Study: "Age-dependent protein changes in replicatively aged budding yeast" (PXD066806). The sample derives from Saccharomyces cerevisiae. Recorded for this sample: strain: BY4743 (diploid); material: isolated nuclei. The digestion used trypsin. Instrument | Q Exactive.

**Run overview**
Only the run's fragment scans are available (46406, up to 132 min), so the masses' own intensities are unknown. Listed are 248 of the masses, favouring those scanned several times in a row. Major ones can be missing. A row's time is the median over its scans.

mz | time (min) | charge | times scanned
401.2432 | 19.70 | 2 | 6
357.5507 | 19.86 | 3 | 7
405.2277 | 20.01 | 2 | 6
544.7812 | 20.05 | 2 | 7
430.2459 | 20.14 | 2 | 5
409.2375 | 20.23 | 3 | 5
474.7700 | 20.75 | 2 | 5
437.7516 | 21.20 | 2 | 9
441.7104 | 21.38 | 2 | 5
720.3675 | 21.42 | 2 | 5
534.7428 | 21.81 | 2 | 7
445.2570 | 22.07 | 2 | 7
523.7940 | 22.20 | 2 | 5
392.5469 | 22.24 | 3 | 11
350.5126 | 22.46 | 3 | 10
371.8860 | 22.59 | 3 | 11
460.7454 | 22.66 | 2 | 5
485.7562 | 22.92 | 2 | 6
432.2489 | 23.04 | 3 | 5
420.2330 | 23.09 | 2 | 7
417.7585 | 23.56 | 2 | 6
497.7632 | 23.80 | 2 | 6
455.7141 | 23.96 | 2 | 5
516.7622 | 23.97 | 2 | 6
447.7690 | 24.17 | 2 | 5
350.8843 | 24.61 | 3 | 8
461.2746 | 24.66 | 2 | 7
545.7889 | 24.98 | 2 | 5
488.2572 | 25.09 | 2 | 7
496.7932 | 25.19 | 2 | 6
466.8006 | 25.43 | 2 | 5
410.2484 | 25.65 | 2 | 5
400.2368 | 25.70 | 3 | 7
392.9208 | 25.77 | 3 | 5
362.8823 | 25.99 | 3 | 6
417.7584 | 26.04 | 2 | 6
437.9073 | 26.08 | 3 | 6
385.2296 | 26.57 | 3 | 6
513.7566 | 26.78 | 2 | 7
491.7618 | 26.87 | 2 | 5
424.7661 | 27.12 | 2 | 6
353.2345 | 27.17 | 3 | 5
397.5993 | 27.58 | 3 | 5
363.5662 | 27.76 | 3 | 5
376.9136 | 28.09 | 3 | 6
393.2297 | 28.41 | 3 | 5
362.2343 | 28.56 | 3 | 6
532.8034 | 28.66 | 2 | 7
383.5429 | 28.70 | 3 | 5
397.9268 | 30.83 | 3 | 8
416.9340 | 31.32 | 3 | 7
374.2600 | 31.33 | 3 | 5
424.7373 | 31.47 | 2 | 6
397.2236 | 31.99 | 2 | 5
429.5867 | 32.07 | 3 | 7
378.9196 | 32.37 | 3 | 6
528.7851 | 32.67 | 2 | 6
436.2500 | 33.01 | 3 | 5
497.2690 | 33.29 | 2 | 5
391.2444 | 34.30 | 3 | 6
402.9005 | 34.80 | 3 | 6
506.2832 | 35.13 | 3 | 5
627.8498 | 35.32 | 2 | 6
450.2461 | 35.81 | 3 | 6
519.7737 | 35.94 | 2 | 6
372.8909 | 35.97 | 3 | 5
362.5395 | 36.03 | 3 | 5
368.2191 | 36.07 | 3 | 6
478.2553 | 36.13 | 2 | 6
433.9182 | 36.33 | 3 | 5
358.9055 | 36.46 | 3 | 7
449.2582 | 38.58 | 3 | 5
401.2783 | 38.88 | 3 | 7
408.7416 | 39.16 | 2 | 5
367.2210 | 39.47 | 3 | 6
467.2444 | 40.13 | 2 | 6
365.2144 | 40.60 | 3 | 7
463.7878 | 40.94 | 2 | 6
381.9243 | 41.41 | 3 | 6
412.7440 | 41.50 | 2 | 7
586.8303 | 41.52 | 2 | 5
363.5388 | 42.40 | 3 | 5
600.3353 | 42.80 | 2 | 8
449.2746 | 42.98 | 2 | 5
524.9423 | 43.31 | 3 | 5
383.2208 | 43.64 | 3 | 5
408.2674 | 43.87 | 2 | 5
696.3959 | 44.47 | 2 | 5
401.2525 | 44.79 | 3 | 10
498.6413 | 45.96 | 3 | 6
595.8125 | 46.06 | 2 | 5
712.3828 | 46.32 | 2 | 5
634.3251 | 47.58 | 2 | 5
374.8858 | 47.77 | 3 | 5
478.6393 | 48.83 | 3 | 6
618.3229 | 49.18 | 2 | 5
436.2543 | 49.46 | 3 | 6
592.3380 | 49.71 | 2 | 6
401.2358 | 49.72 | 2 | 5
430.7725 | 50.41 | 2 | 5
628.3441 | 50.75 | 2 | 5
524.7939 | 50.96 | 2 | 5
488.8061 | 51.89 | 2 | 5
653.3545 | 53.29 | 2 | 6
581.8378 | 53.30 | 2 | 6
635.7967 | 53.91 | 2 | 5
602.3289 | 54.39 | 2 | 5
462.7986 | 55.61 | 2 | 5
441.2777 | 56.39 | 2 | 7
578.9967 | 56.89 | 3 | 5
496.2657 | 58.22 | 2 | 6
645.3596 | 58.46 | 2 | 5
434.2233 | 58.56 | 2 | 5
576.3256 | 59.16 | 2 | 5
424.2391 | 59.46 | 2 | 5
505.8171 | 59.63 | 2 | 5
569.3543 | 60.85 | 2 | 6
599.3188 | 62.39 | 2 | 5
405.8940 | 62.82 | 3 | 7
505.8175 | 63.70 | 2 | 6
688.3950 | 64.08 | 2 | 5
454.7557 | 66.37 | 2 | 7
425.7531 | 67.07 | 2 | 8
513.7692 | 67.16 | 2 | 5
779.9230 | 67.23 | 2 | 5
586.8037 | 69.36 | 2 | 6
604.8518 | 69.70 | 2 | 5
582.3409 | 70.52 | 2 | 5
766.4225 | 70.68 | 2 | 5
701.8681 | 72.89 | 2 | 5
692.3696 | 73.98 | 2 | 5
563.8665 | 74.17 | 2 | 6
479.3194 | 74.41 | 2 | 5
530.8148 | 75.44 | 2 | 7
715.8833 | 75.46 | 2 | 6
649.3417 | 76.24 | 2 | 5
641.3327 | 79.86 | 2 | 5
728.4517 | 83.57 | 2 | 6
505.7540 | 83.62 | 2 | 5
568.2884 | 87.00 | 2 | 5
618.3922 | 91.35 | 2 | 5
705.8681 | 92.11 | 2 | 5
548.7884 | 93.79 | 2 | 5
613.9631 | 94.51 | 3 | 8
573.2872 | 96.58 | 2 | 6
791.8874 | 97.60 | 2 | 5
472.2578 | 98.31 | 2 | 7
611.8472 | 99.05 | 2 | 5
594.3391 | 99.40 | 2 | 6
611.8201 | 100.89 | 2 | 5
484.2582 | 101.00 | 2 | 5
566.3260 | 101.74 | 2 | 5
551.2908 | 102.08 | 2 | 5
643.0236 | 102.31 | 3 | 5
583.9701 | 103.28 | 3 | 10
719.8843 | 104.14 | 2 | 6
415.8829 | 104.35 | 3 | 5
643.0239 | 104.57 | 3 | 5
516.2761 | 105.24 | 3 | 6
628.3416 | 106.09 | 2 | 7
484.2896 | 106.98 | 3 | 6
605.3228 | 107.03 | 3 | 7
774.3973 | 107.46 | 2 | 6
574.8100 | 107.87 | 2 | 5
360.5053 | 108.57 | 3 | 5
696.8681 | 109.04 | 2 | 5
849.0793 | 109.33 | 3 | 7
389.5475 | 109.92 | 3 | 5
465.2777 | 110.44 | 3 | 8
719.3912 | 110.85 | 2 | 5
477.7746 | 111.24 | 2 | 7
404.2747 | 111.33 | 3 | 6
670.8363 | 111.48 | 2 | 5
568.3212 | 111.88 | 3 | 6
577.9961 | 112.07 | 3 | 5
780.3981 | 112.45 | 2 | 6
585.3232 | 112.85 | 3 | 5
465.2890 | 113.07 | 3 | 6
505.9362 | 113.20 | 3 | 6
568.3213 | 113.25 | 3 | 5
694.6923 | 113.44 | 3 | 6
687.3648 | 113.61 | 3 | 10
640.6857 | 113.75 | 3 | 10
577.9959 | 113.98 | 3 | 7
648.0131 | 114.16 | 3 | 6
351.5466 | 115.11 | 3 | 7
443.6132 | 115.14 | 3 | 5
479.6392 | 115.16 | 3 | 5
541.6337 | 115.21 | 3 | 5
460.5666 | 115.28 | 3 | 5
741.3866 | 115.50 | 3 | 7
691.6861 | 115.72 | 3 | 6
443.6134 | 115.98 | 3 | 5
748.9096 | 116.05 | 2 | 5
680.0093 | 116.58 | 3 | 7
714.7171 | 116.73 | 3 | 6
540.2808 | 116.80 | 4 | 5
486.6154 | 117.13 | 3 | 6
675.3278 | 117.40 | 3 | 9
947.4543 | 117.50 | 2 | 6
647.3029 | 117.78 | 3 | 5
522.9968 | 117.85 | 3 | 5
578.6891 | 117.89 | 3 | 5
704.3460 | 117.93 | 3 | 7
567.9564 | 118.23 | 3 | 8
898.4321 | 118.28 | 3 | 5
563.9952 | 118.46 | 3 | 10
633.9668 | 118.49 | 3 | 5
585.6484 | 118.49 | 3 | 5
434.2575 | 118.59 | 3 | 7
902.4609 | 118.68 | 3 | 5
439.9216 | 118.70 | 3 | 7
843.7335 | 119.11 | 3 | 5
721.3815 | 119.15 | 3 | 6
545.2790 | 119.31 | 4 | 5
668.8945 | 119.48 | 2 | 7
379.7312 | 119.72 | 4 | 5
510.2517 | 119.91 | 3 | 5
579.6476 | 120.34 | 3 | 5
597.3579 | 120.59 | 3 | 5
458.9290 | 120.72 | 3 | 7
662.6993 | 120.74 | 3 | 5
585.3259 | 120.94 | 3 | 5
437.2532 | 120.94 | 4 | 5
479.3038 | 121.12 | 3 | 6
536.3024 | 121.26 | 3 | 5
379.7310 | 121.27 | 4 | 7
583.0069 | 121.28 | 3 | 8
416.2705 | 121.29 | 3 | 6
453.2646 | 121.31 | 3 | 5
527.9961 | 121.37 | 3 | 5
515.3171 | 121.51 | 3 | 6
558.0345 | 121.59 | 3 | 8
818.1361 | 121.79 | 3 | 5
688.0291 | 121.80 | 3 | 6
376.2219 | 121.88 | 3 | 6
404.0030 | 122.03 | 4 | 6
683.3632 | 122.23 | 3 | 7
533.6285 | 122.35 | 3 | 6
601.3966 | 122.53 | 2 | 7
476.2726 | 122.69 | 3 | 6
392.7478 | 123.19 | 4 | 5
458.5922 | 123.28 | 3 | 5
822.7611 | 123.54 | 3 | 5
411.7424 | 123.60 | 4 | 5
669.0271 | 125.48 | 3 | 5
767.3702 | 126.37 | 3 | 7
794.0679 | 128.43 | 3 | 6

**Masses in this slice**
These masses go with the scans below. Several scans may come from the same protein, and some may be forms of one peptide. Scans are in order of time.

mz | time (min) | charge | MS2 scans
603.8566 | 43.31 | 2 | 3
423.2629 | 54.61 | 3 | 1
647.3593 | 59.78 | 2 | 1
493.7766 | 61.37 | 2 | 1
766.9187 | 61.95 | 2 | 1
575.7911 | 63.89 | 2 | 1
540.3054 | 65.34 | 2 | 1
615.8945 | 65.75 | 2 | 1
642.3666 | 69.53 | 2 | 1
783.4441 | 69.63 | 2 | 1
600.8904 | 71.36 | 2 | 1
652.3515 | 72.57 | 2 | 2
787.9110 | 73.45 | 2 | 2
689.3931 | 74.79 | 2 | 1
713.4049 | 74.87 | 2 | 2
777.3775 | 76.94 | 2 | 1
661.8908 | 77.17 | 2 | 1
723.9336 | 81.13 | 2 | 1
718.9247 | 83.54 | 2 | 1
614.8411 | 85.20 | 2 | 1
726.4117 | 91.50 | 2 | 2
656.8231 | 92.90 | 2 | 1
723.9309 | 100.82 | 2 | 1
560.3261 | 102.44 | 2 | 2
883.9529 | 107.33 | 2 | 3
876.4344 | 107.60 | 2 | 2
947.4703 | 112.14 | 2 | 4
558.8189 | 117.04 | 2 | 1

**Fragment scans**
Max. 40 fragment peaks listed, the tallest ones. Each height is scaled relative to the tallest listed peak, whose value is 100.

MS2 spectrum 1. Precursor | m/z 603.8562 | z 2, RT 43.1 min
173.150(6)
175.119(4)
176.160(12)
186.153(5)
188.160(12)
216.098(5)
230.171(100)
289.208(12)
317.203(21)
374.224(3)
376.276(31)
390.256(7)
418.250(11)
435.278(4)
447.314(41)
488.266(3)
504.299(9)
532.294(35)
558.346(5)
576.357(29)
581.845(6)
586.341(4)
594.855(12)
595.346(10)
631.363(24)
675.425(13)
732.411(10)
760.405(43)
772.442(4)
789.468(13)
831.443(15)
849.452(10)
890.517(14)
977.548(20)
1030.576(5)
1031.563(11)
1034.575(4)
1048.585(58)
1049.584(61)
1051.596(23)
Proposed peptide: (tmt)-STNVEAK(tmt)
Est. probability: 99%
Protein: Non-selective voltage-gated ion channel 1 (POR1, P04840)
Marked peaks: 376.28 is y(1) +K(tmt); 447.31 is y(2) +A; 576.36 is y(3) +E; 675.43 is y(4) +V; 789.47 is y(5) +N; 890.52 is y(6) +T; 317.20 is b(1) +(tmt)-S; 418.25 is b(2) +T; 532.29 is b(3) +N; 631.36 is b(4) +V; 760.41 is b(5) +E; 831.44 is b(6) +A; 558.35 is y(3)-18; 772.44 is y(5)-17; 289.21 is a(1); 390.26 is a(2); 504.30 is a(3); 732.41 is a(5); 594.86 is precursor-18(2+); 595.35 is precursor-17(2+); 216.10 is internal TN; 230.17 is tag ion

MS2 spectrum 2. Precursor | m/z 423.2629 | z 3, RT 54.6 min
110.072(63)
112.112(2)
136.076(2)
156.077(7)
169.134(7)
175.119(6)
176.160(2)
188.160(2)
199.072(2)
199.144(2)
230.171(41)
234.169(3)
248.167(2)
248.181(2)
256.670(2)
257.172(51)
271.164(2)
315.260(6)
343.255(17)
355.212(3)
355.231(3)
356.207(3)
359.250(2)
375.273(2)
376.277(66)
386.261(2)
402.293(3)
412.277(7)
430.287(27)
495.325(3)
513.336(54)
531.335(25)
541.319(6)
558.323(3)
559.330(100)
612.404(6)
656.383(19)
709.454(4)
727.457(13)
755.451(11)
Proposed peptide: (tmt)-LSEPVHK(tmt)
Est. probability: 99%
Protein: Non-selective voltage-gated ion channel 1 (POR1, P04840)
Marked peaks: 376.28 is y(1) +K(tmt); 513.34 is y(2) +H; 257.17 is y(2)(2+); 612.40 is y(3) +V; 709.45 is y(4) +P; 355.23 is y(4)(2+); 343.26 is b(1) +(tmt)-L; 430.29 is b(2) +S; 559.33 is b(3) +E; 656.38 is b(4) +P; 755.45 is b(5) +V; 359.25 is y(1)-17; 495.33 is y(2)-18; 412.28 is b(2)-18; 541.32 is b(3)-18; 315.26 is a(1); 402.29 is a(2); 531.34 is a(3); 727.46 is a(5); 110.07 is imm. H; 230.17 is tag ion

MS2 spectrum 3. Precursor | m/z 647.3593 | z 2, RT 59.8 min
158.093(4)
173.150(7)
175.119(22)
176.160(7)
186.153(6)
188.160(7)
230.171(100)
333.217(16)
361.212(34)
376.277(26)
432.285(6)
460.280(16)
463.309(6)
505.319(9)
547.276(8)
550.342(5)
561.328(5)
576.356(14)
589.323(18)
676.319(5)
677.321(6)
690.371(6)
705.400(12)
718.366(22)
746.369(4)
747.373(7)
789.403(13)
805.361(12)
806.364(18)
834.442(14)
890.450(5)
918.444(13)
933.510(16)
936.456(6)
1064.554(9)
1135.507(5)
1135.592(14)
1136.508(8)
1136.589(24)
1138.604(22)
Proposed peptide: (tmt)-MVEEAEK(tmt)
Est. probability: 99%
Protein: Endoplasmic reticulum chaperone BiP (KAR2, P16474)
Marked peaks: 376.28 is y(1) +K(tmt); 505.32 is y(2) +E; 576.36 is y(3) +A; 705.40 is y(4) +E; 834.44 is y(5) +E; 933.51 is y(6) +V; 361.21 is b(1) +(tmt)-M; 460.28 is b(2) +V; 589.32 is b(3) +E; 718.37 is b(4) +E; 789.40 is b(5) +A; 918.44 is b(6) +E; 333.22 is a(1); 432.29 is a(2); 561.33 is a(3); 690.37 is a(4); 890.45 is a(6); 230.17 is tag ion

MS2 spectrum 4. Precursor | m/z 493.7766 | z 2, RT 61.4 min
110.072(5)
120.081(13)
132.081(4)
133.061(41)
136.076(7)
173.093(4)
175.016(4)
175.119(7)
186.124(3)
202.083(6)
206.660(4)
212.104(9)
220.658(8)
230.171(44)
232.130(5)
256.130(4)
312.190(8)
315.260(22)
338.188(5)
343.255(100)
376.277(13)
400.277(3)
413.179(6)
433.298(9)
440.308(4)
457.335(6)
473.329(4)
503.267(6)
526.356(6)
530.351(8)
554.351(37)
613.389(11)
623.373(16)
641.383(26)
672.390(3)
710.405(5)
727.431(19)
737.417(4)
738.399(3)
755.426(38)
Proposed peptide: (tmt)-LPNSNVN
Est. probability: 99%
Protein: Non-selective voltage-gated ion channel 1 (POR1, P04840)
Marked peaks: 133.06 is y(1) +N; 232.13 is y(2) +V; 343.26 is b(1) +(tmt)-L; 440.31 is b(2) +P; 554.35 is b(3) +N; 641.38 is b(4) +S; 755.43 is b(5) +N; 623.37 is b(4)-18; 737.42 is b(5)-18; 738.40 is b(5)-17; 315.26 is a(1); 526.36 is a(3); 613.39 is a(4); 727.43 is a(5); 202.08 is internal NS; 212.10 is internal PN; 413.18 is internal PNSN; 230.17 is tag ion

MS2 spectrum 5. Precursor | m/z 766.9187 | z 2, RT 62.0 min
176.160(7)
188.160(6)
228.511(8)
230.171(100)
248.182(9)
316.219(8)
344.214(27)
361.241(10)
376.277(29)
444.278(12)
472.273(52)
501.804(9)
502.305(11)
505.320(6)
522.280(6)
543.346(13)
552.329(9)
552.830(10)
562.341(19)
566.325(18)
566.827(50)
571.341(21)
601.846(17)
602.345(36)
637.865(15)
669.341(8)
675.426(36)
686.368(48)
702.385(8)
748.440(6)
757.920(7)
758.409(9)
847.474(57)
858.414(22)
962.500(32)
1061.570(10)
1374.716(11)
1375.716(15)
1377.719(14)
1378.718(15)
Proposed peptide: (tmt)-NQVN(deam)GDLGEK(tmt)
Est. probability: 99%
Protein: Endoplasmic reticulum chaperone BiP (KAR2, P16474)
Marked peaks: 376.28 is y(1) +K(tmt); 505.32 is y(2) +E; 562.34 is y(3) +G; 675.43 is y(4) +L; 847.47 is y(6) +GD; 962.50 is y(7) +N(deam); 1061.57 is y(8) +V; 344.21 is b(1) +(tmt)-N; 472.27 is b(2) +Q; 571.34 is b(3) +V; 686.37 is b(4) +N(deam); 858.41 is b(6) +GD; 522.28 is y(8)-18(2+); 669.34 is b(4)-17; 316.22 is a(1); 444.28 is a(2); 543.35 is a(3); 757.92 is precursor-18(2+); 758.41 is precursor-17(2+); 230.17 is tag ion

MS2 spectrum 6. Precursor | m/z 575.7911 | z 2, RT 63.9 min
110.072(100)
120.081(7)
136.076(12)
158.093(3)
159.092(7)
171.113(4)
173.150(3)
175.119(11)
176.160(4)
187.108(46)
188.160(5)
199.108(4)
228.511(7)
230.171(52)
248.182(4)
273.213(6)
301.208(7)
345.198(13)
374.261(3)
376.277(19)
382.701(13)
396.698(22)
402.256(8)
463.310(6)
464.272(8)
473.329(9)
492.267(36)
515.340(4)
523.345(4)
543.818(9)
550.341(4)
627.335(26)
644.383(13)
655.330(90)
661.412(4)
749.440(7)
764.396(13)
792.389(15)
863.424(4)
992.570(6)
Proposed peptide: (tmt)-DFYHATPA
Est. probability: 98%
Protein: Non-selective voltage-gated ion channel 1 (POR1, P04840)
Marked peaks: 187.11 is y(2) +PA; 345.20 is b(1) +(tmt)-D; 492.27 is b(2) +F; 655.33 is b(3) +Y; 792.39 is b(4) +H; 396.70 is b(4)(2+); 863.42 is b(5) +A; 464.27 is a(2); 627.34 is a(3); 764.40 is a(4); 171.11 is internal TP-28; 199.11 is internal TP; 110.07 is imm. H; 120.08 is imm. F; 136.08 is imm. Y; 230.17 is tag ion

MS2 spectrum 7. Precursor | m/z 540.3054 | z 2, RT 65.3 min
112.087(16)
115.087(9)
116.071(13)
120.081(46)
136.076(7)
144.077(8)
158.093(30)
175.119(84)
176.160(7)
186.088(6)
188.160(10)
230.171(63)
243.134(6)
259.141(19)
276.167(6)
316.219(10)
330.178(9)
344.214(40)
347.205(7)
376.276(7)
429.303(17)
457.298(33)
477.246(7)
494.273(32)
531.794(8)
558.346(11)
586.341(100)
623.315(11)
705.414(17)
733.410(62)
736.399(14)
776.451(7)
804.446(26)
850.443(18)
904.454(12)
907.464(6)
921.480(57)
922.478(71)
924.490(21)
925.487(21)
Proposed peptide: (tmt)-NIEFATR
Est. probability: 99%
Protein: Non-selective voltage-gated ion channel 1 (POR1, P04840)
Marked peaks: 175.12 is y(1) +R; 276.17 is y(2) +T; 347.21 is y(3) +A; 494.27 is y(4) +F; 623.32 is y(5) +E; 736.40 is y(6) +I; 344.21 is b(1) +(tmt)-N; 457.30 is b(2) +I; 586.34 is b(3) +E; 733.41 is b(4) +F; 804.45 is b(5) +A; 158.09 is y(1)-17; 259.14 is y(2)-17; 330.18 is y(3)-17; 477.25 is y(4)-17; 316.22 is a(1); 429.30 is a(2); 558.35 is a(3); 705.41 is a(4); 776.45 is a(5); 531.79 is precursor-17(2+); 243.13 is internal IE; 112.09 is imm. R-17; 120.08 is imm. F; 230.17 is tag ion

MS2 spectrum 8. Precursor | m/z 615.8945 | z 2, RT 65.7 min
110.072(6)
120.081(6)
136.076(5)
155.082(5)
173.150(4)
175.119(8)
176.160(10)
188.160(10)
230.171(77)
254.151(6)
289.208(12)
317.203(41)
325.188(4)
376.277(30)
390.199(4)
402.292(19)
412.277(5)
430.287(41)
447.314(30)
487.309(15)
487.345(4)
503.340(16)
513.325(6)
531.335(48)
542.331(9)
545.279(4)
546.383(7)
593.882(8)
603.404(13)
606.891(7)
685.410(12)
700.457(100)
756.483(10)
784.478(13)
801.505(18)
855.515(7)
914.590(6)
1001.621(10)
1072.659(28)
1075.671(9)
Proposed peptide: (tmt)-SLTPGVAK(tmt)
Est. probability: 99%
Protein: Non-selective voltage-gated ion channel 1 (POR1, P04840)
Marked peaks: 376.28 is y(1) +K(tmt); 447.31 is y(2) +A; 546.38 is y(3) +V; 603.40 is y(4) +G; 700.46 is y(5) +P; 801.51 is y(6) +T; 914.59 is y(7) +L; 317.20 is b(1) +(tmt)-S; 430.29 is b(2) +L; 531.34 is b(3) +T; 685.41 is b(5) +PG; 784.48 is b(6) +V; 855.52 is b(7) +A; 412.28 is b(2)-18; 513.33 is b(3)-18; 289.21 is a(1); 402.29 is a(2); 503.34 is a(3); 756.48 is a(6); 606.89 is precursor-18(2+); 155.08 is internal PG; 254.15 is internal PGV; 325.19 is internal PGVA; 230.17 is tag ion

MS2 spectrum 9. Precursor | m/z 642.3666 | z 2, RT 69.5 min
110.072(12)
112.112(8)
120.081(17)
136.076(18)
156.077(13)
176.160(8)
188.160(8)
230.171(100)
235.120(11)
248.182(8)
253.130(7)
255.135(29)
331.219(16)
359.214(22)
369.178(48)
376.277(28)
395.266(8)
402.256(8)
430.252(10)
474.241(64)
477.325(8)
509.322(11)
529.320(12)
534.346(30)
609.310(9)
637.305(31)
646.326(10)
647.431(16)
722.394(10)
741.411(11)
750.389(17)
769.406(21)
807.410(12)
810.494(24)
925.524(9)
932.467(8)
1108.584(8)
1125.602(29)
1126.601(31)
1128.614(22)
Proposed peptide: (tmt)-EDYLGTK(tmt)
Est. probability: 99%
Protein: Endoplasmic reticulum chaperone BiP (KAR2, P16474)
Marked peaks: 376.28 is y(1) +K(tmt); 477.33 is y(2) +T; 534.35 is y(3) +G; 647.43 is y(4) +L; 810.49 is y(5) +Y; 925.52 is y(6) +D; 359.21 is b(1) +(tmt)-E; 474.24 is b(2) +D; 637.31 is b(3) +Y; 750.39 is b(4) +L; 807.41 is b(5) +G; 331.22 is a(1); 609.31 is a(3); 722.39 is a(4); 136.08 is imm. Y; 230.17 is tag ion

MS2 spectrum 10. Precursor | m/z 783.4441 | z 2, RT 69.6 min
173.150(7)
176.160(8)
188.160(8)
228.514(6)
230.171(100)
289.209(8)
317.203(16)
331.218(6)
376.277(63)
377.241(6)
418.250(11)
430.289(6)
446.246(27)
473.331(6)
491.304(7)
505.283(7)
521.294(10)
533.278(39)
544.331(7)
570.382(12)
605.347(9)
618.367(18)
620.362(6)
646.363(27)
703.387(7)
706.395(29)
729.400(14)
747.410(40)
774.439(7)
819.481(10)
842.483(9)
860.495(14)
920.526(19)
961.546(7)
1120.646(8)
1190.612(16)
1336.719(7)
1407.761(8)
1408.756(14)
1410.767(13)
Proposed peptide: (tmt)-SESITITNDK(tmt)
Est. probability: 99%
Protein: Endoplasmic reticulum chaperone BiP (KAR2, P16474)
Marked peaks: 376.28 is y(1) +K(tmt); 491.30 is y(2) +D; 605.35 is y(3) +N; 706.40 is y(4) +T; 819.48 is y(5) +I; 920.53 is y(6) +T; 1120.65 is y(8) +SI; 317.20 is b(1) +(tmt)-S; 446.25 is b(2) +E; 533.28 is b(3) +S; 646.36 is b(4) +I; 747.41 is b(5) +T; 860.50 is b(6) +I; 961.55 is b(7) +T; 1190.61 is b(9) +ND; 729.40 is b(5)-18; 842.48 is b(6)-18; 289.21 is a(1); 418.25 is a(2); 505.28 is a(3); 618.37 is a(4); 774.44 is precursor-18(2+); 230.17 is tag ion

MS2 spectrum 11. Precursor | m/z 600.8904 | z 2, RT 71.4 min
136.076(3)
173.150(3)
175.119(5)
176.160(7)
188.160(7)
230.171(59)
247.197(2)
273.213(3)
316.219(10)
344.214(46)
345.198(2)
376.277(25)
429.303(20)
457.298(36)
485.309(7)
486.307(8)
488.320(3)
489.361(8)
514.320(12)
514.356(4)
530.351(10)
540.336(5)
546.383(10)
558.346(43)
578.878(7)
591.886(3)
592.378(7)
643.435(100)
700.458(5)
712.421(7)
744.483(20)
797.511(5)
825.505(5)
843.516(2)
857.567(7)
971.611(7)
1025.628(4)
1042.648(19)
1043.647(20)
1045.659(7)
Proposed peptide: (tmt)-NLTPGLK(tmt)
Est. probability: 99%
Protein: Non-selective voltage-gated ion channel 1 (POR1, P04840)
Marked peaks: 376.28 is y(1) +K(tmt); 489.36 is y(2) +L; 546.38 is y(3) +G; 643.44 is y(4) +P; 744.48 is y(5) +T; 857.57 is y(6) +L; 344.21 is b(1) +(tmt)-N; 457.30 is b(2) +L; 558.35 is b(3) +T; 712.42 is b(5) +PG; 825.51 is b(6) +L; 540.34 is b(3)-18; 316.22 is a(1); 429.30 is a(2); 530.35 is a(3); 797.51 is a(6); 591.89 is precursor-18(2+); 592.38 is precursor-17(2+); 230.17 is tag ion

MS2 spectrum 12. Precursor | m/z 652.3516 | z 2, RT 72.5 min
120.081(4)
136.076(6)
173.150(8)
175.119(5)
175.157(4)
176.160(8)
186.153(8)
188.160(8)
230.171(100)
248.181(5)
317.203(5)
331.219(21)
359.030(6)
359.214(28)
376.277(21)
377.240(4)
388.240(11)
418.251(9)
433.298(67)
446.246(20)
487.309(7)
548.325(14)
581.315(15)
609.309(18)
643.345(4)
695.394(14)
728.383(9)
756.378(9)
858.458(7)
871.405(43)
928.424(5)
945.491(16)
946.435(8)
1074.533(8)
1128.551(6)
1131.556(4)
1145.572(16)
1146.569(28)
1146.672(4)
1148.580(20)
Proposed peptide: (tmt)-ESYFDGK(tmt)
Est. probability: 99%
Protein: Endoplasmic reticulum chaperone BiP (KAR2, P16474)
Marked peaks: 376.28 is y(1) +K(tmt); 433.30 is y(2) +G; 548.33 is y(3) +D; 695.39 is y(4) +F; 858.46 is y(5) +Y; 945.49 is y(6) +S; 359.21 is b(1) +(tmt)-E; 446.25 is b(2) +S; 609.31 is b(3) +Y; 756.38 is b(4) +F; 871.41 is b(5) +D; 928.42 is b(6) +G; 331.22 is a(1); 418.25 is a(2); 581.32 is a(3); 728.38 is a(4); 643.35 is precursor-18(2+); 120.08 is imm. F; 136.08 is imm. Y; 230.17 is tag ion

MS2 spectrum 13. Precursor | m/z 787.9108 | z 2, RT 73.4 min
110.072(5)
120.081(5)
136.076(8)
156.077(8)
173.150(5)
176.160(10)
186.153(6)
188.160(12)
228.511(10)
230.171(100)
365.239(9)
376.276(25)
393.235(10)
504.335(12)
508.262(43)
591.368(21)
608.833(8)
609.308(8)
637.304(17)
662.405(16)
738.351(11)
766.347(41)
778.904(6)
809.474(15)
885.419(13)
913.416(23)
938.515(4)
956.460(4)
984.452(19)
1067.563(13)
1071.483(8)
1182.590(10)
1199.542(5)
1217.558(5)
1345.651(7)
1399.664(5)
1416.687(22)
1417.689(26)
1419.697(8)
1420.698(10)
Proposed peptide: (tmt)-YDEEFASQK(tmt)
Est. probability: 99%
Protein: Carboxypeptidase Y (PRC1, P00729)
Marked peaks: 376.28 is y(1) +K(tmt); 504.34 is y(2) +Q; 591.37 is y(3) +S; 662.41 is y(4) +A; 809.47 is y(5) +F; 938.52 is y(6) +E; 1067.56 is y(7) +E; 1182.59 is y(8) +D; 393.24 is b(1) +(tmt)-Y; 508.26 is b(2) +D; 637.30 is b(3) +E; 766.35 is b(4) +E; 913.42 is b(5) +F; 984.45 is b(6) +A; 1071.48 is b(7) +S; 1199.54 is b(8) +Q; 365.24 is a(1); 609.31 is a(3); 738.35 is a(4); 885.42 is a(5); 956.46 is a(6); 778.90 is precursor-18(2+); 120.08 is imm. F; 136.08 is imm. Y; 230.17 is tag ion

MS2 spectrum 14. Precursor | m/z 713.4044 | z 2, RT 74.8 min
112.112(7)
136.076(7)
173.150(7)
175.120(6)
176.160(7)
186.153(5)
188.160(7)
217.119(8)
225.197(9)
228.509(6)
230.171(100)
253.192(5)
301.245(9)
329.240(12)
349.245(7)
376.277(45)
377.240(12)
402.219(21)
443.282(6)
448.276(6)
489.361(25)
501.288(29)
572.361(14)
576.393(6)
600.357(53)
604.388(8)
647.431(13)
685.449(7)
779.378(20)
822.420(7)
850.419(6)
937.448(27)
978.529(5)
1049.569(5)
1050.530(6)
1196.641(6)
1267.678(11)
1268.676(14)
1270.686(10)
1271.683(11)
Proposed peptide: (tmt)-FASEDASIK(tmt)
Est. probability: 99%
Protein: Endoplasmic reticulum chaperone BiP (KAR2, P16474)
Marked peaks: 376.28 is y(1) +K(tmt); 489.36 is y(2) +I; 576.39 is y(3) +S; 647.43 is y(4) +A; 978.53 is y(7) +SED; 1049.57 is y(8) +A; 377.24 is b(1) +(tmt)-F; 448.28 is b(2) +A; 779.38 is b(5) +SED; 850.42 is b(6) +A; 937.45 is b(7) +S; 1050.53 is b(8) +I; 349.25 is a(1); 822.42 is a(6); 230.17 is tag ion

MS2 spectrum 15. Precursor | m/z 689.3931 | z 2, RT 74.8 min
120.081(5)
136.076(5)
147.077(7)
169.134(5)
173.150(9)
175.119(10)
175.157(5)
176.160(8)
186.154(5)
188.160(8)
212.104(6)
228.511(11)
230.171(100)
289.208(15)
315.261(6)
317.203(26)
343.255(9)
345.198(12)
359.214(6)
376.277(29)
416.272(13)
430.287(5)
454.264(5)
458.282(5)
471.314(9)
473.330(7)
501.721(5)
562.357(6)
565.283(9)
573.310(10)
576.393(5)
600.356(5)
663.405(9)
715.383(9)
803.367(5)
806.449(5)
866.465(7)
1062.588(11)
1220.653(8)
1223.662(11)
Proposed peptide: (tmt)-SPVSDTWK(tmt)
Est. probability: 98%
Protein: 3-hydroxy-3-methylglutaryl-coenzyme A reductase 2 (HMG2, P12684)
Marked peaks: 376.28 is y(1) +K(tmt); 562.36 is y(2) +W; 663.41 is y(3) +T; 317.20 is b(1) +(tmt)-S; 600.36 is b(4) +PVS; 715.38 is b(5) +D; 289.21 is a(1); 230.17 is tag ion

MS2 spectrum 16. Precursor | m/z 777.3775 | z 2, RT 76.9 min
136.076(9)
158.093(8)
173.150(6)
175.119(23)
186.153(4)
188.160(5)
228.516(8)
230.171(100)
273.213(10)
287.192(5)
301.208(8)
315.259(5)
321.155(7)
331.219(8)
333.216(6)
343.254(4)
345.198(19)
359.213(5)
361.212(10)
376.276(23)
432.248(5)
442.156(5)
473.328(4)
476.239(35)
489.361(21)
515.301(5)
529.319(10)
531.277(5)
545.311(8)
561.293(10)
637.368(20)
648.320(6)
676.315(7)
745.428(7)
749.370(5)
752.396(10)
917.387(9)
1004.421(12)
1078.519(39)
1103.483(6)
Proposed peptide: (tmt)-MDPNDDSVIYR
Est. probability: 99%
Protein: Very long-chain fatty acid transport protein (FAT1, P38225)
Marked peaks: 175.12 is y(1) +R; 637.37 is y(5); 752.40 is y(6) +D; 1078.52 is y(9) +PND; 361.21 is b(1) +(tmt)-M; 476.24 is b(2) +D; 917.39 is b(6); 1004.42 is b(7) +S; 1103.48 is b(8) +V; 158.09 is y(1)-17; 321.16 is y(2)-17; 333.22 is a(1); 442.16 is internal DPND; 136.08 is imm. Y; 230.17 is tag ion

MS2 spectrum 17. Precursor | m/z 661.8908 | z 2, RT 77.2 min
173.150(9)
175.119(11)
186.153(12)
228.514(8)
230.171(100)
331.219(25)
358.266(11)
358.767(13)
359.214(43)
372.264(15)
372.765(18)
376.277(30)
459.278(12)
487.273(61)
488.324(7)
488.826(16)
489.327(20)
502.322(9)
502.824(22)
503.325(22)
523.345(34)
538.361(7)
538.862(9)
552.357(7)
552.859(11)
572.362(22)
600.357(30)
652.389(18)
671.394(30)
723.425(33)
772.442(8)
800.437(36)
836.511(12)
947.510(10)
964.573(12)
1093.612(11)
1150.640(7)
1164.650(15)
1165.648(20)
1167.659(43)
Proposed peptide: (tmt)-EQIAEFK(tmt)
Est. probability: 99%
Protein: Calmodulin (CMD1, P06787)
Marked peaks: 376.28 is y(1) +K(tmt); 523.35 is y(2) +F; 652.39 is y(3) +E; 723.43 is y(4) +A; 836.51 is y(5) +I; 964.57 is y(6) +Q; 359.21 is b(1) +(tmt)-E; 487.27 is b(2) +Q; 600.36 is b(3) +I; 671.39 is b(4) +A; 800.44 is b(5) +E; 947.51 is b(6) +F; 358.27 is y(1)-18; 331.22 is a(1); 459.28 is a(2); 572.36 is a(3); 772.44 is a(5); 230.17 is tag ion

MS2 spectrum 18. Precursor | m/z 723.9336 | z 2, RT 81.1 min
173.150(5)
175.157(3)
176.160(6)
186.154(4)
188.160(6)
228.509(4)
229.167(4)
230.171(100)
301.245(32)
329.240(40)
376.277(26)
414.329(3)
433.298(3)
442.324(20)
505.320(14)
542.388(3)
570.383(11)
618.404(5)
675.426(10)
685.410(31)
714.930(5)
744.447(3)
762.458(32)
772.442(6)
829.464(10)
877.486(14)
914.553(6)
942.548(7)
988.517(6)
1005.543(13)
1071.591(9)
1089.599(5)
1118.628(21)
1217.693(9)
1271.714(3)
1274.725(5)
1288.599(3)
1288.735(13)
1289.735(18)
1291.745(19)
Proposed peptide: (tmt)-VLQDSGLEK(tmt)
Est. probability: 99%
Protein: Endoplasmic reticulum chaperone BiP (KAR2, P16474)
Marked peaks: 376.28 is y(1) +K(tmt); 505.32 is y(2) +E; 618.40 is y(3) +L; 675.43 is y(4) +G; 762.46 is y(5) +S; 877.49 is y(6) +D; 1005.54 is y(7) +Q; 1118.63 is y(8) +L; 329.24 is b(1) +(tmt)-V; 442.32 is b(2) +L; 570.38 is b(3) +Q; 685.41 is b(4) +D; 772.44 is b(5) +S; 829.46 is b(6) +G; 942.55 is b(7) +L; 1071.59 is b(8) +E; 744.45 is y(5)-18; 988.52 is y(7)-17; 301.25 is a(1); 414.33 is a(2); 542.39 is a(3); 914.55 is a(7); 714.93 is precursor-18(2+); 230.17 is tag ion

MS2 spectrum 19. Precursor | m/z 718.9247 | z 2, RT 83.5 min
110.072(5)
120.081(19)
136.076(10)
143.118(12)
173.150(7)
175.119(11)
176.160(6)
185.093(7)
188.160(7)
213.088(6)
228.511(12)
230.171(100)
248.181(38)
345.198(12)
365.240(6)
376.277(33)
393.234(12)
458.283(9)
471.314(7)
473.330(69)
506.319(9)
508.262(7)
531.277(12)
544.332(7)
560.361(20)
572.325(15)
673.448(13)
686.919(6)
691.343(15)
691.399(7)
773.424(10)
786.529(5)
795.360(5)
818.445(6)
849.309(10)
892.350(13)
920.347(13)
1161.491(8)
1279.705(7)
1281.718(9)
Proposed peptide: (tmt)-YLLSEEPK(tmt)
Est. probability: 99%
Protein: 3-hydroxy-3-methylglutaryl-coenzyme A reductase 2 (HMG2, P12684)
Marked peaks: 376.28 is y(1) +K(tmt); 473.33 is y(2) +P; 818.45 is y(5) +SEE; 393.23 is b(1) +(tmt)-Y; 506.32 is b(2) +L; 365.24 is a(1); 136.08 is imm. Y; 230.17 is tag ion

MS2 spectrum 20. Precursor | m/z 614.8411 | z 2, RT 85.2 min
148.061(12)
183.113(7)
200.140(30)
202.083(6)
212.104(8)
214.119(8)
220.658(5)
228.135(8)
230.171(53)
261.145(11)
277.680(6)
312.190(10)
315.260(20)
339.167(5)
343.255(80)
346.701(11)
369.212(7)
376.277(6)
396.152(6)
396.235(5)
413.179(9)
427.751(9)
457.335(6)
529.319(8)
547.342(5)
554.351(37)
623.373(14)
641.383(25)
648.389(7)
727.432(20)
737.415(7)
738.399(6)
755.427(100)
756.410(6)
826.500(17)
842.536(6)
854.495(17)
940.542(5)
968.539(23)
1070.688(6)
Relative to scan 4, the neutral mass is about 242.13 Da heavier. Recurring here: scan 4's b(1), b(3), b(4) and b(5).
Proposed peptide: (tmt)-LPNSNVNIE
Est. probability: 99%
Protein: Non-selective voltage-gated ion channel 1 (POR1, P04840)
Marked peaks: 148.06 is y(1) +E; 261.15 is y(2) +I; 343.26 is b(1) +(tmt)-L; 554.35 is b(3) +PN; 641.38 is b(4) +S; 755.43 is b(5) +N; 854.50 is b(6) +V; 968.54 is b(7) +N; 623.37 is b(4)-18; 737.42 is b(5)-18; 738.40 is b(5)-17; 315.26 is a(1); 727.43 is a(5); 826.50 is a(6); 940.54 is a(7); 200.14 is internal NI-28; 202.08 is internal NS; 212.10 is internal PN; 214.12 is internal NV; 228.14 is internal NI; 413.18 is internal PNSN; 230.17 is tag ion

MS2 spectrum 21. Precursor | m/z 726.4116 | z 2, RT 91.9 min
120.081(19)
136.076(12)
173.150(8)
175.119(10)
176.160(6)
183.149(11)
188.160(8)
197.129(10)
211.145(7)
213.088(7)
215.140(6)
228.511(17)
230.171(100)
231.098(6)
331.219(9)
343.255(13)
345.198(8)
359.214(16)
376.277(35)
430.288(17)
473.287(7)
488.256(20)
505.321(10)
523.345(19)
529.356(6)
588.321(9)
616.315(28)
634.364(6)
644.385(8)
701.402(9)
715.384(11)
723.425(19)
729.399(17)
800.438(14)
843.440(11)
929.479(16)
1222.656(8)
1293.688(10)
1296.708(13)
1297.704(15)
Against scan 17, this peptide measures about 129.04 Da heavier. Recurring here: scan 17's b(1), y(1), y(2) and y(4). Shifted by that mass: scan 17's b(2) to 616.32 (b(3) here), b(3) to 729.40 (b(4) here), b(4) to 800.44 (b(5) here), b(5) to 929.48 (b(6) here).
Proposed peptide: (tmt)-EEQIAEFK(tmt)
Est. probability: 99%
Protein: Calmodulin (CMD1, P06787)
Marked peaks: 376.28 is y(1) +K(tmt); 523.35 is y(2) +F; 723.43 is y(4) +AE; 359.21 is b(1) +(tmt)-E; 488.26 is b(2) +E; 616.32 is b(3) +Q; 729.40 is b(4) +I; 800.44 is b(5) +A; 929.48 is b(6) +E; 331.22 is a(1); 588.32 is a(3); 701.40 is a(4); 120.08 is imm. F; 230.17 is tag ion

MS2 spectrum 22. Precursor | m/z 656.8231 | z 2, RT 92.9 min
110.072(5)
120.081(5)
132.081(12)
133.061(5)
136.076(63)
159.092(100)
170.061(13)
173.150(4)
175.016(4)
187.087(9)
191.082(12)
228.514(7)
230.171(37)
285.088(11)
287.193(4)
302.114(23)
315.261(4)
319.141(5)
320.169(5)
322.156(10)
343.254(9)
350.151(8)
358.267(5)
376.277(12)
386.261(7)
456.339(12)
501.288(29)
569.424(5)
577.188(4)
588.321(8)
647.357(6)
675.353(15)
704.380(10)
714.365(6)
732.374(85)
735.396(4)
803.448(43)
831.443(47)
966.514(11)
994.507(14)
Proposed peptide: (tmt)-GVDSSGVYWN
Est. probability: 99%
Protein: Gamma-glutamyl phosphate reductase (PRO2, P54885)
Marked peaks: 133.06 is y(1) +N; 319.14 is y(2) +W; 287.19 is b(1) +(tmt)-G; 386.26 is b(2) +V; 501.29 is b(3) +D; 588.32 is b(4) +S; 675.35 is b(5) +S; 732.37 is b(6) +G; 831.44 is b(7) +V; 994.51 is b(8) +Y; 302.11 is y(2)-17; 714.37 is b(6)-18; 358.27 is a(2); 647.36 is a(5); 704.38 is a(6); 803.45 is a(7); 966.51 is a(8); 322.16 is internal YW-28; 350.15 is internal YW; 136.08 is imm. Y; 159.09 is imm. W; 230.17 is tag ion

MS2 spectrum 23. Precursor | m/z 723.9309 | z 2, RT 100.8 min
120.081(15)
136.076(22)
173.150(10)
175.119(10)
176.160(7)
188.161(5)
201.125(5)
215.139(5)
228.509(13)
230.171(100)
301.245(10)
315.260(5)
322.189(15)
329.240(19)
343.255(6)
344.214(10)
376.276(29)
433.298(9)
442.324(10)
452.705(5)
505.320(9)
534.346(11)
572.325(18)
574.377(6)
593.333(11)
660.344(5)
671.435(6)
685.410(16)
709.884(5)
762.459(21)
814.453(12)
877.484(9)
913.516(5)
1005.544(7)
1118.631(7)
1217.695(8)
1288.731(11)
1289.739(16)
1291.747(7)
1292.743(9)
Same precursor as scan 18, but 20 min later. The peaks in common include scan 18's b(2), b(4), y(1), y(2), y(5), y(6), y(7) and y(8).
Proposed peptide: (tmt)-VLQDSGLEK(tmt)
Est. probability: 99%
Protein: Endoplasmic reticulum chaperone BiP (KAR2, P16474)
Marked peaks: 376.28 is y(1) +K(tmt); 505.32 is y(2) +E; 762.46 is y(5) +SGL; 877.48 is y(6) +D; 1005.54 is y(7) +Q; 1118.63 is y(8) +L; 329.24 is b(1) +(tmt)-V; 442.32 is b(2) +L; 685.41 is b(4) +QD; 301.25 is a(1); 230.17 is tag ion

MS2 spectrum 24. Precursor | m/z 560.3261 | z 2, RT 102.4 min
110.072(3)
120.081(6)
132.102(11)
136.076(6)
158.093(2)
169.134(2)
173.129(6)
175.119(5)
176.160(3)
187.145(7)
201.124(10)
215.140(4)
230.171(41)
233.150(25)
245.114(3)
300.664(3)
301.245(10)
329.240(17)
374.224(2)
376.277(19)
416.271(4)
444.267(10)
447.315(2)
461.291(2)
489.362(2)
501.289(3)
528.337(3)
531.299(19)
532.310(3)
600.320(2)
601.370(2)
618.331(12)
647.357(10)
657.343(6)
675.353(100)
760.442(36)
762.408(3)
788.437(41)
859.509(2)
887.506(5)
Proposed peptide: (tmt)-VSDSGIVTL
Est. probability: 99%
Protein: Non-selective voltage-gated ion channel 1 (POR1, P04840)
Marked peaks: 132.10 is y(1) +L; 233.15 is y(2) +T; 329.24 is b(1) +(tmt)-V; 416.27 is b(2) +S; 531.30 is b(3) +D; 618.33 is b(4) +S; 675.35 is b(5) +G; 788.44 is b(6) +I; 887.51 is b(7) +V; 215.14 is y(2)-18; 600.32 is b(4)-18; 657.34 is b(5)-18; 301.25 is a(1); 647.36 is a(5); 760.44 is a(6); 859.51 is a(7); 173.13 is internal VT-28; 201.12 is internal VT; 230.17 is tag ion

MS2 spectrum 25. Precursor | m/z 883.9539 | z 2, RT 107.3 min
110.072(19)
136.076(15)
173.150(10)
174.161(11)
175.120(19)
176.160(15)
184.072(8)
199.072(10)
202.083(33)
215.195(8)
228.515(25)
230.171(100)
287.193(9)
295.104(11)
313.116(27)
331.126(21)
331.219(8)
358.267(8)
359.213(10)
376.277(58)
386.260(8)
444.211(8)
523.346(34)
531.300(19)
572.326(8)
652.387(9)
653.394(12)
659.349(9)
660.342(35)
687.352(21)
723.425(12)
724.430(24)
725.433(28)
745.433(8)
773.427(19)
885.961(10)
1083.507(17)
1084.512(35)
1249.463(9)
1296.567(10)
Relative to scan 21, this peptide measures about 315.08 Da heavier. The peaks in common include that scan's y(1), y(2) and y(4).
Proposed peptide: (ac)-SSNLTEEQIAEFK(tmt)
Est. probability: 99%
Protein: Calmodulin (CMD1, P06787)
Marked peaks: 376.28 is y(1) +K(tmt); 523.35 is y(2) +F; 652.39 is y(3) +E; 723.43 is y(4) +A; 331.13 is b(3) +(ac)-SSN; 444.21 is b(4) +L; 358.27 is y(1)-18; 199.07 is b(2)-18; 313.12 is b(3)-18; 230.17 is tag ion

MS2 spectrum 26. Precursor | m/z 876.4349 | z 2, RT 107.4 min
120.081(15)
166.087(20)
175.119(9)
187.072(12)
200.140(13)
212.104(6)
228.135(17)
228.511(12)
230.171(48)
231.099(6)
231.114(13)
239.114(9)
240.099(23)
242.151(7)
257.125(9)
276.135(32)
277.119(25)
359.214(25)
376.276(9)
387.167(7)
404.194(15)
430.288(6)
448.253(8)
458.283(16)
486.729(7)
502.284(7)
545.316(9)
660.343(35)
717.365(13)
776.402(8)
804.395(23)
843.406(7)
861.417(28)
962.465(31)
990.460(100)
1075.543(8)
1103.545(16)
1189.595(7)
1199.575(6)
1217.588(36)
Proposed peptide: (tmt)-EVSDGSGEINIQQF
Est. probability: 99%
Protein: Calmodulin (CMD1, P06787)
Marked peaks: 166.09 is y(1) +F; 359.21 is b(1) +(tmt)-E; 458.28 is b(2) +V; 545.32 is b(3) +S; 660.34 is b(4) +D; 717.37 is b(5) +G; 804.40 is b(6) +S; 861.42 is b(7) +G; 990.46 is b(8) +E; 1103.55 is b(9) +I; 1217.59 is b(10) +N; 276.14 is y(2)-18; 277.12 is y(2)-17; 404.19 is y(3)-18; 843.41 is b(7)-18; 1199.58 is b(10)-18; 430.29 is a(2); 776.40 is a(6); 962.47 is a(8); 1075.54 is a(9); 1189.60 is a(10); 187.07 is internal GE; 200.14 is internal IN-28; 228.14 is internal IN; 242.15 is internal IQ; 257.13 is internal QQ; 120.08 is imm. F; 230.17 is tag ion

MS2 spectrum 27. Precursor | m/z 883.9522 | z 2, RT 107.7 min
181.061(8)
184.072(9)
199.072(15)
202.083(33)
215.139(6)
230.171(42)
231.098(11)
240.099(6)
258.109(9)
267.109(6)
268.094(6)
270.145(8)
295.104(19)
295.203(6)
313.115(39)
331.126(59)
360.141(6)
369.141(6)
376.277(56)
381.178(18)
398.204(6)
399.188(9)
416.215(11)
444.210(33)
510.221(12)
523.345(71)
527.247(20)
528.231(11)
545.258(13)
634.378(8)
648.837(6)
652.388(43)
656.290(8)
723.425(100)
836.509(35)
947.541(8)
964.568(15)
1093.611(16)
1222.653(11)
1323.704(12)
The same precursor as scan 25 and at about the same time. The peaks in common include that scan's b(3), b(4), y(1), y(2), y(3) and y(4).
Proposed peptide: (ac)-SSNLTEEQIAEFK(tmt)
Est. probability: 99%
Protein: Calmodulin (CMD1, P06787)
Marked peaks: 376.28 is y(1) +K(tmt); 523.35 is y(2) +F; 652.39 is y(3) +E; 723.43 is y(4) +A; 836.51 is y(5) +I; 964.57 is y(6) +Q; 1093.61 is y(7) +E; 1222.65 is y(8) +E; 1323.70 is y(9) +T; 331.13 is b(3) +(ac)-SSN; 444.21 is b(4) +L; 545.26 is b(5) +T; 634.38 is y(3)-18; 947.54 is y(6)-17; 199.07 is b(2)-18; 313.12 is b(3)-18; 527.25 is b(5)-18; 528.23 is b(5)-17; 656.29 is b(6)-18; 416.22 is a(4); 184.07 is internal SN-18; 202.08 is internal SN; 215.14 is internal LT; 231.10 is internal TE; 240.10 is internal EQ-18; 258.11 is internal EQ; 360.14 is internal TEE; 230.17 is tag ion

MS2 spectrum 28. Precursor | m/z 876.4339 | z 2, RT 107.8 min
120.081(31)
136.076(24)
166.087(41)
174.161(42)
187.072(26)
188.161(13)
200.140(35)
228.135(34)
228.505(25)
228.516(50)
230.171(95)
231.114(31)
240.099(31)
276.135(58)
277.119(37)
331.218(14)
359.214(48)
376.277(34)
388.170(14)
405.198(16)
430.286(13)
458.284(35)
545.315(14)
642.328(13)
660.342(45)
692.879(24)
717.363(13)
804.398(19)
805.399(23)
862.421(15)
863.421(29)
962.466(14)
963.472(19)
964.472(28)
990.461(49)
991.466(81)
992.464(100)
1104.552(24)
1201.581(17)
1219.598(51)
The same precursor as scan 26 and at about the same time. The peaks in common include scan 26's b(1), b(2), b(3), b(4), b(5), b(6), b(8) and y(1).
Proposed peptide: (tmt)-EVSDGSGEINIQQF
Est. probability: 99%
Protein: Calmodulin (CMD1, P06787)
Marked peaks: 166.09 is y(1) +F; 359.21 is b(1) +(tmt)-E; 458.28 is b(2) +V; 545.32 is b(3) +S; 660.34 is b(4) +D; 717.36 is b(5) +G; 804.40 is b(6) +S; 990.46 is b(8) +GE; 276.14 is y(2)-18; 277.12 is y(2)-17; 642.33 is b(4)-18; 331.22 is a(1); 430.29 is a(2); 962.47 is a(8); 120.08 is imm. F; 230.17 is tag ion

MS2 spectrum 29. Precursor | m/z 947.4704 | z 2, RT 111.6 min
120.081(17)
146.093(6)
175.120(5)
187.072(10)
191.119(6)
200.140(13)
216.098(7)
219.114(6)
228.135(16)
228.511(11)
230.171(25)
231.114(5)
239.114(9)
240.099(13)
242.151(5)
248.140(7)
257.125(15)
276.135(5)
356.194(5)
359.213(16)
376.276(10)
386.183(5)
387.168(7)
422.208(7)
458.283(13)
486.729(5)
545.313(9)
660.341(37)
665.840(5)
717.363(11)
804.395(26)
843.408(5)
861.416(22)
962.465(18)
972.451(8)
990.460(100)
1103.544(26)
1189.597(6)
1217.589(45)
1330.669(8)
Relative to scan 26, the neutral mass is about 142.07 Da heavier. Shared peaks include that scan's b(3), b(4), b(5), b(6), b(7), b(8), b(9) and b(10).
Proposed peptide: (tmt)-EVSDGSGEINIQQFAA
Est. probability: 99%
Protein: Calmodulin (CMD1, P06787)
Marked peaks: 359.21 is b(1) +(tmt)-E; 458.28 is b(2) +V; 545.31 is b(3) +S; 660.34 is b(4) +D; 717.36 is b(5) +G; 804.40 is b(6) +S; 861.42 is b(7) +G; 990.46 is b(8) +E; 1103.54 is b(9) +I; 1217.59 is b(10) +N; 1330.67 is b(11) +I; 843.41 is b(7)-18; 972.45 is b(8)-18; 962.47 is a(8); 1189.60 is a(10); 187.07 is internal GE; 191.12 is internal FA-28; 200.14 is internal IN-28; 219.11 is internal FA; 228.14 is internal IN; 242.15 is internal IQ; 248.14 is internal QF-28; 257.13 is internal QQ; 276.14 is internal QF; 356.19 is internal NIQ; 120.08 is imm. F; 230.17 is tag ion

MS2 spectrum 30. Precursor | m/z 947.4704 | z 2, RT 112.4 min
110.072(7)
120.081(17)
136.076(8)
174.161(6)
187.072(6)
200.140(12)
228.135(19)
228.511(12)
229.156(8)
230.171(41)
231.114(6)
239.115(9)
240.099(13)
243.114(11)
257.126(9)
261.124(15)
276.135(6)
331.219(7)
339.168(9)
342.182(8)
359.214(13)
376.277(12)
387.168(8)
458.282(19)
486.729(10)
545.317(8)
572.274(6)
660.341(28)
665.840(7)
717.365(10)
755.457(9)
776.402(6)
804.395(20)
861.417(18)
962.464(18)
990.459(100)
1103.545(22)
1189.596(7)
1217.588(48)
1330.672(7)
Same precursor as scan 29. Recurring here: that scan's b(4), b(5), b(6), b(7), b(8), b(9), b(10) and b(11).
Proposed peptide: (tmt)-EVSDGSGEINIQQFAA
Est. probability: 99%
Protein: Calmodulin (CMD1, P06787)
Marked peaks: 359.21 is b(1) +(tmt)-E; 458.28 is b(2) +V; 545.32 is b(3) +S; 660.34 is b(4) +D; 717.37 is b(5) +G; 804.40 is b(6) +S; 861.42 is b(7) +G; 990.46 is b(8) +E; 1103.55 is b(9) +I; 1217.59 is b(10) +N; 1330.67 is b(11) +I; 331.22 is a(1); 776.40 is a(6); 962.46 is a(8); 1189.60 is a(10); 187.07 is internal GE; 200.14 is internal IN-28; 228.14 is internal IN; 257.13 is internal QQ; 276.14 is internal QF; 120.08 is imm. F; 230.17 is tag ion

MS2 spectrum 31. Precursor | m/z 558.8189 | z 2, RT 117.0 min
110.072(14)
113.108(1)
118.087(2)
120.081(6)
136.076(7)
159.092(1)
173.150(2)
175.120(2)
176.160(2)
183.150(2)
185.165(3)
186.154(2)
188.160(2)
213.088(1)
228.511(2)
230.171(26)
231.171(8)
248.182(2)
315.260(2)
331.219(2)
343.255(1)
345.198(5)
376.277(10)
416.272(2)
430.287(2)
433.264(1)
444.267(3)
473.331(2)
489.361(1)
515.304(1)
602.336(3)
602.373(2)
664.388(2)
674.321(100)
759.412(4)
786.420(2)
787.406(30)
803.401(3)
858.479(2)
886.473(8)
Proposed peptide: (tmt)-DVDDIVLV
Est. probability: 99%
Protein: Endoplasmic reticulum chaperone BiP (KAR2, P16474)
Marked peaks: 118.09 is y(1) +V; 231.17 is y(2) +L; 345.20 is b(1) +(tmt)-D; 444.27 is b(2) +V; 674.32 is b(4) +DD; 787.41 is b(5) +I; 886.47 is b(6) +V; 416.27 is a(2); 759.41 is a(5); 858.48 is a(6); 230.17 is tag ion

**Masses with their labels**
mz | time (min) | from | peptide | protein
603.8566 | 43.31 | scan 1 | (tmt)-STNVEAK(tmt) | POR1
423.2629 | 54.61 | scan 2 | (tmt)-LSEPVHK(tmt) | POR1
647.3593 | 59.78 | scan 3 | (tmt)-MVEEAEK(tmt) | KAR2
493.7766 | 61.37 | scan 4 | (tmt)-LPNSNVN | POR1
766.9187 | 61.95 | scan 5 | (tmt)-NQVN(deam)GDLGEK(tmt) | KAR2
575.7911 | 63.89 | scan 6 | (tmt)-DFYHATPA | POR1
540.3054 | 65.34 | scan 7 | (tmt)-NIEFATR | POR1
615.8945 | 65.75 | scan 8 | (tmt)-SLTPGVAK(tmt) | POR1
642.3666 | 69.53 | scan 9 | (tmt)-EDYLGTK(tmt) | KAR2
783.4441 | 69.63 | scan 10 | (tmt)-SESITITNDK(tmt) | KAR2
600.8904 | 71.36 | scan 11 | (tmt)-NLTPGLK(tmt) | POR1
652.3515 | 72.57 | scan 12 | (tmt)-ESYFDGK(tmt) | KAR2
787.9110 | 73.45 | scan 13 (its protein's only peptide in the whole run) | (tmt)-YDEEFASQK(tmt) | PRC1 (rests on one peptide)
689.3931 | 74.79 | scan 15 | (tmt)-SPVSDTWK(tmt) | HMG2
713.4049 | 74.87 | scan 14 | (tmt)-FASEDASIK(tmt) | KAR2
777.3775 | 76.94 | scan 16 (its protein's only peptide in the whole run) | (tmt)-MDPNDDSVIYR | FAT1 (rests on one peptide)
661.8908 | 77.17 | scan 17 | (tmt)-EQIAEFK(tmt) | CMD1
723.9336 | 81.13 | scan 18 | (tmt)-VLQDSGLEK(tmt) | KAR2
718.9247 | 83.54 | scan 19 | (tmt)-YLLSEEPK(tmt) | HMG2
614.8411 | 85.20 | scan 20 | (tmt)-LPNSNVNIE | POR1
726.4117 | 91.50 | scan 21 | (tmt)-EEQIAEFK(tmt) | CMD1
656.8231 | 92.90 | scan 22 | (tmt)-GVDSSGVYWN | PRO2
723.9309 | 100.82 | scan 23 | (tmt)-VLQDSGLEK(tmt) | KAR2
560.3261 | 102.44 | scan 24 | (tmt)-VSDSGIVTL | POR1
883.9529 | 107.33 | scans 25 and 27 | (ac)-SSNLTEEQIAEFK(tmt) | CMD1
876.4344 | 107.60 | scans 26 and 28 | (tmt)-EVSDGSGEINIQQF | CMD1
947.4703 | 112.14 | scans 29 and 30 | (tmt)-EVSDGSGEINIQQFAA | CMD1
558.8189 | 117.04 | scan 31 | (tmt)-DVDDIVLV | KAR2

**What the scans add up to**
- Scans 1, 2, 4, 6, 7, 8, 11, 20 and 24: 9 peptides of Non-selective voltage-gated ion channel 1 (POR1, P04840). These scans cover residues 20-27, 55-61, 89-95, 101-108, 212-224, 237-245 and 268-274 of its 283 residues.
- Scans 3, 5, 9, 10, 12, 14, 18, 23 and 31: 8 peptides of Endoplasmic reticulum chaperone BiP (KAR2, P16474). These scans cover residues 178-184, 365-373, 375-382, 396-402, 541-550, 561-576 and 594-603 of its 682 residues.
- Scans 15 and 19: 2 peptides of 3-hydroxy-3-methylglutaryl-coenzyme A reductase 2 (HMG2, P12684). These scans cover residues 80-87 and 134-141 of its 1045 residues.
- Scans 17, 21, 25, 26, 27, 28, 29 and 30: 5 peptides of Calmodulin (CMD1, P06787). These scans cover residues 2-14 and 128-143 of its 147 residues.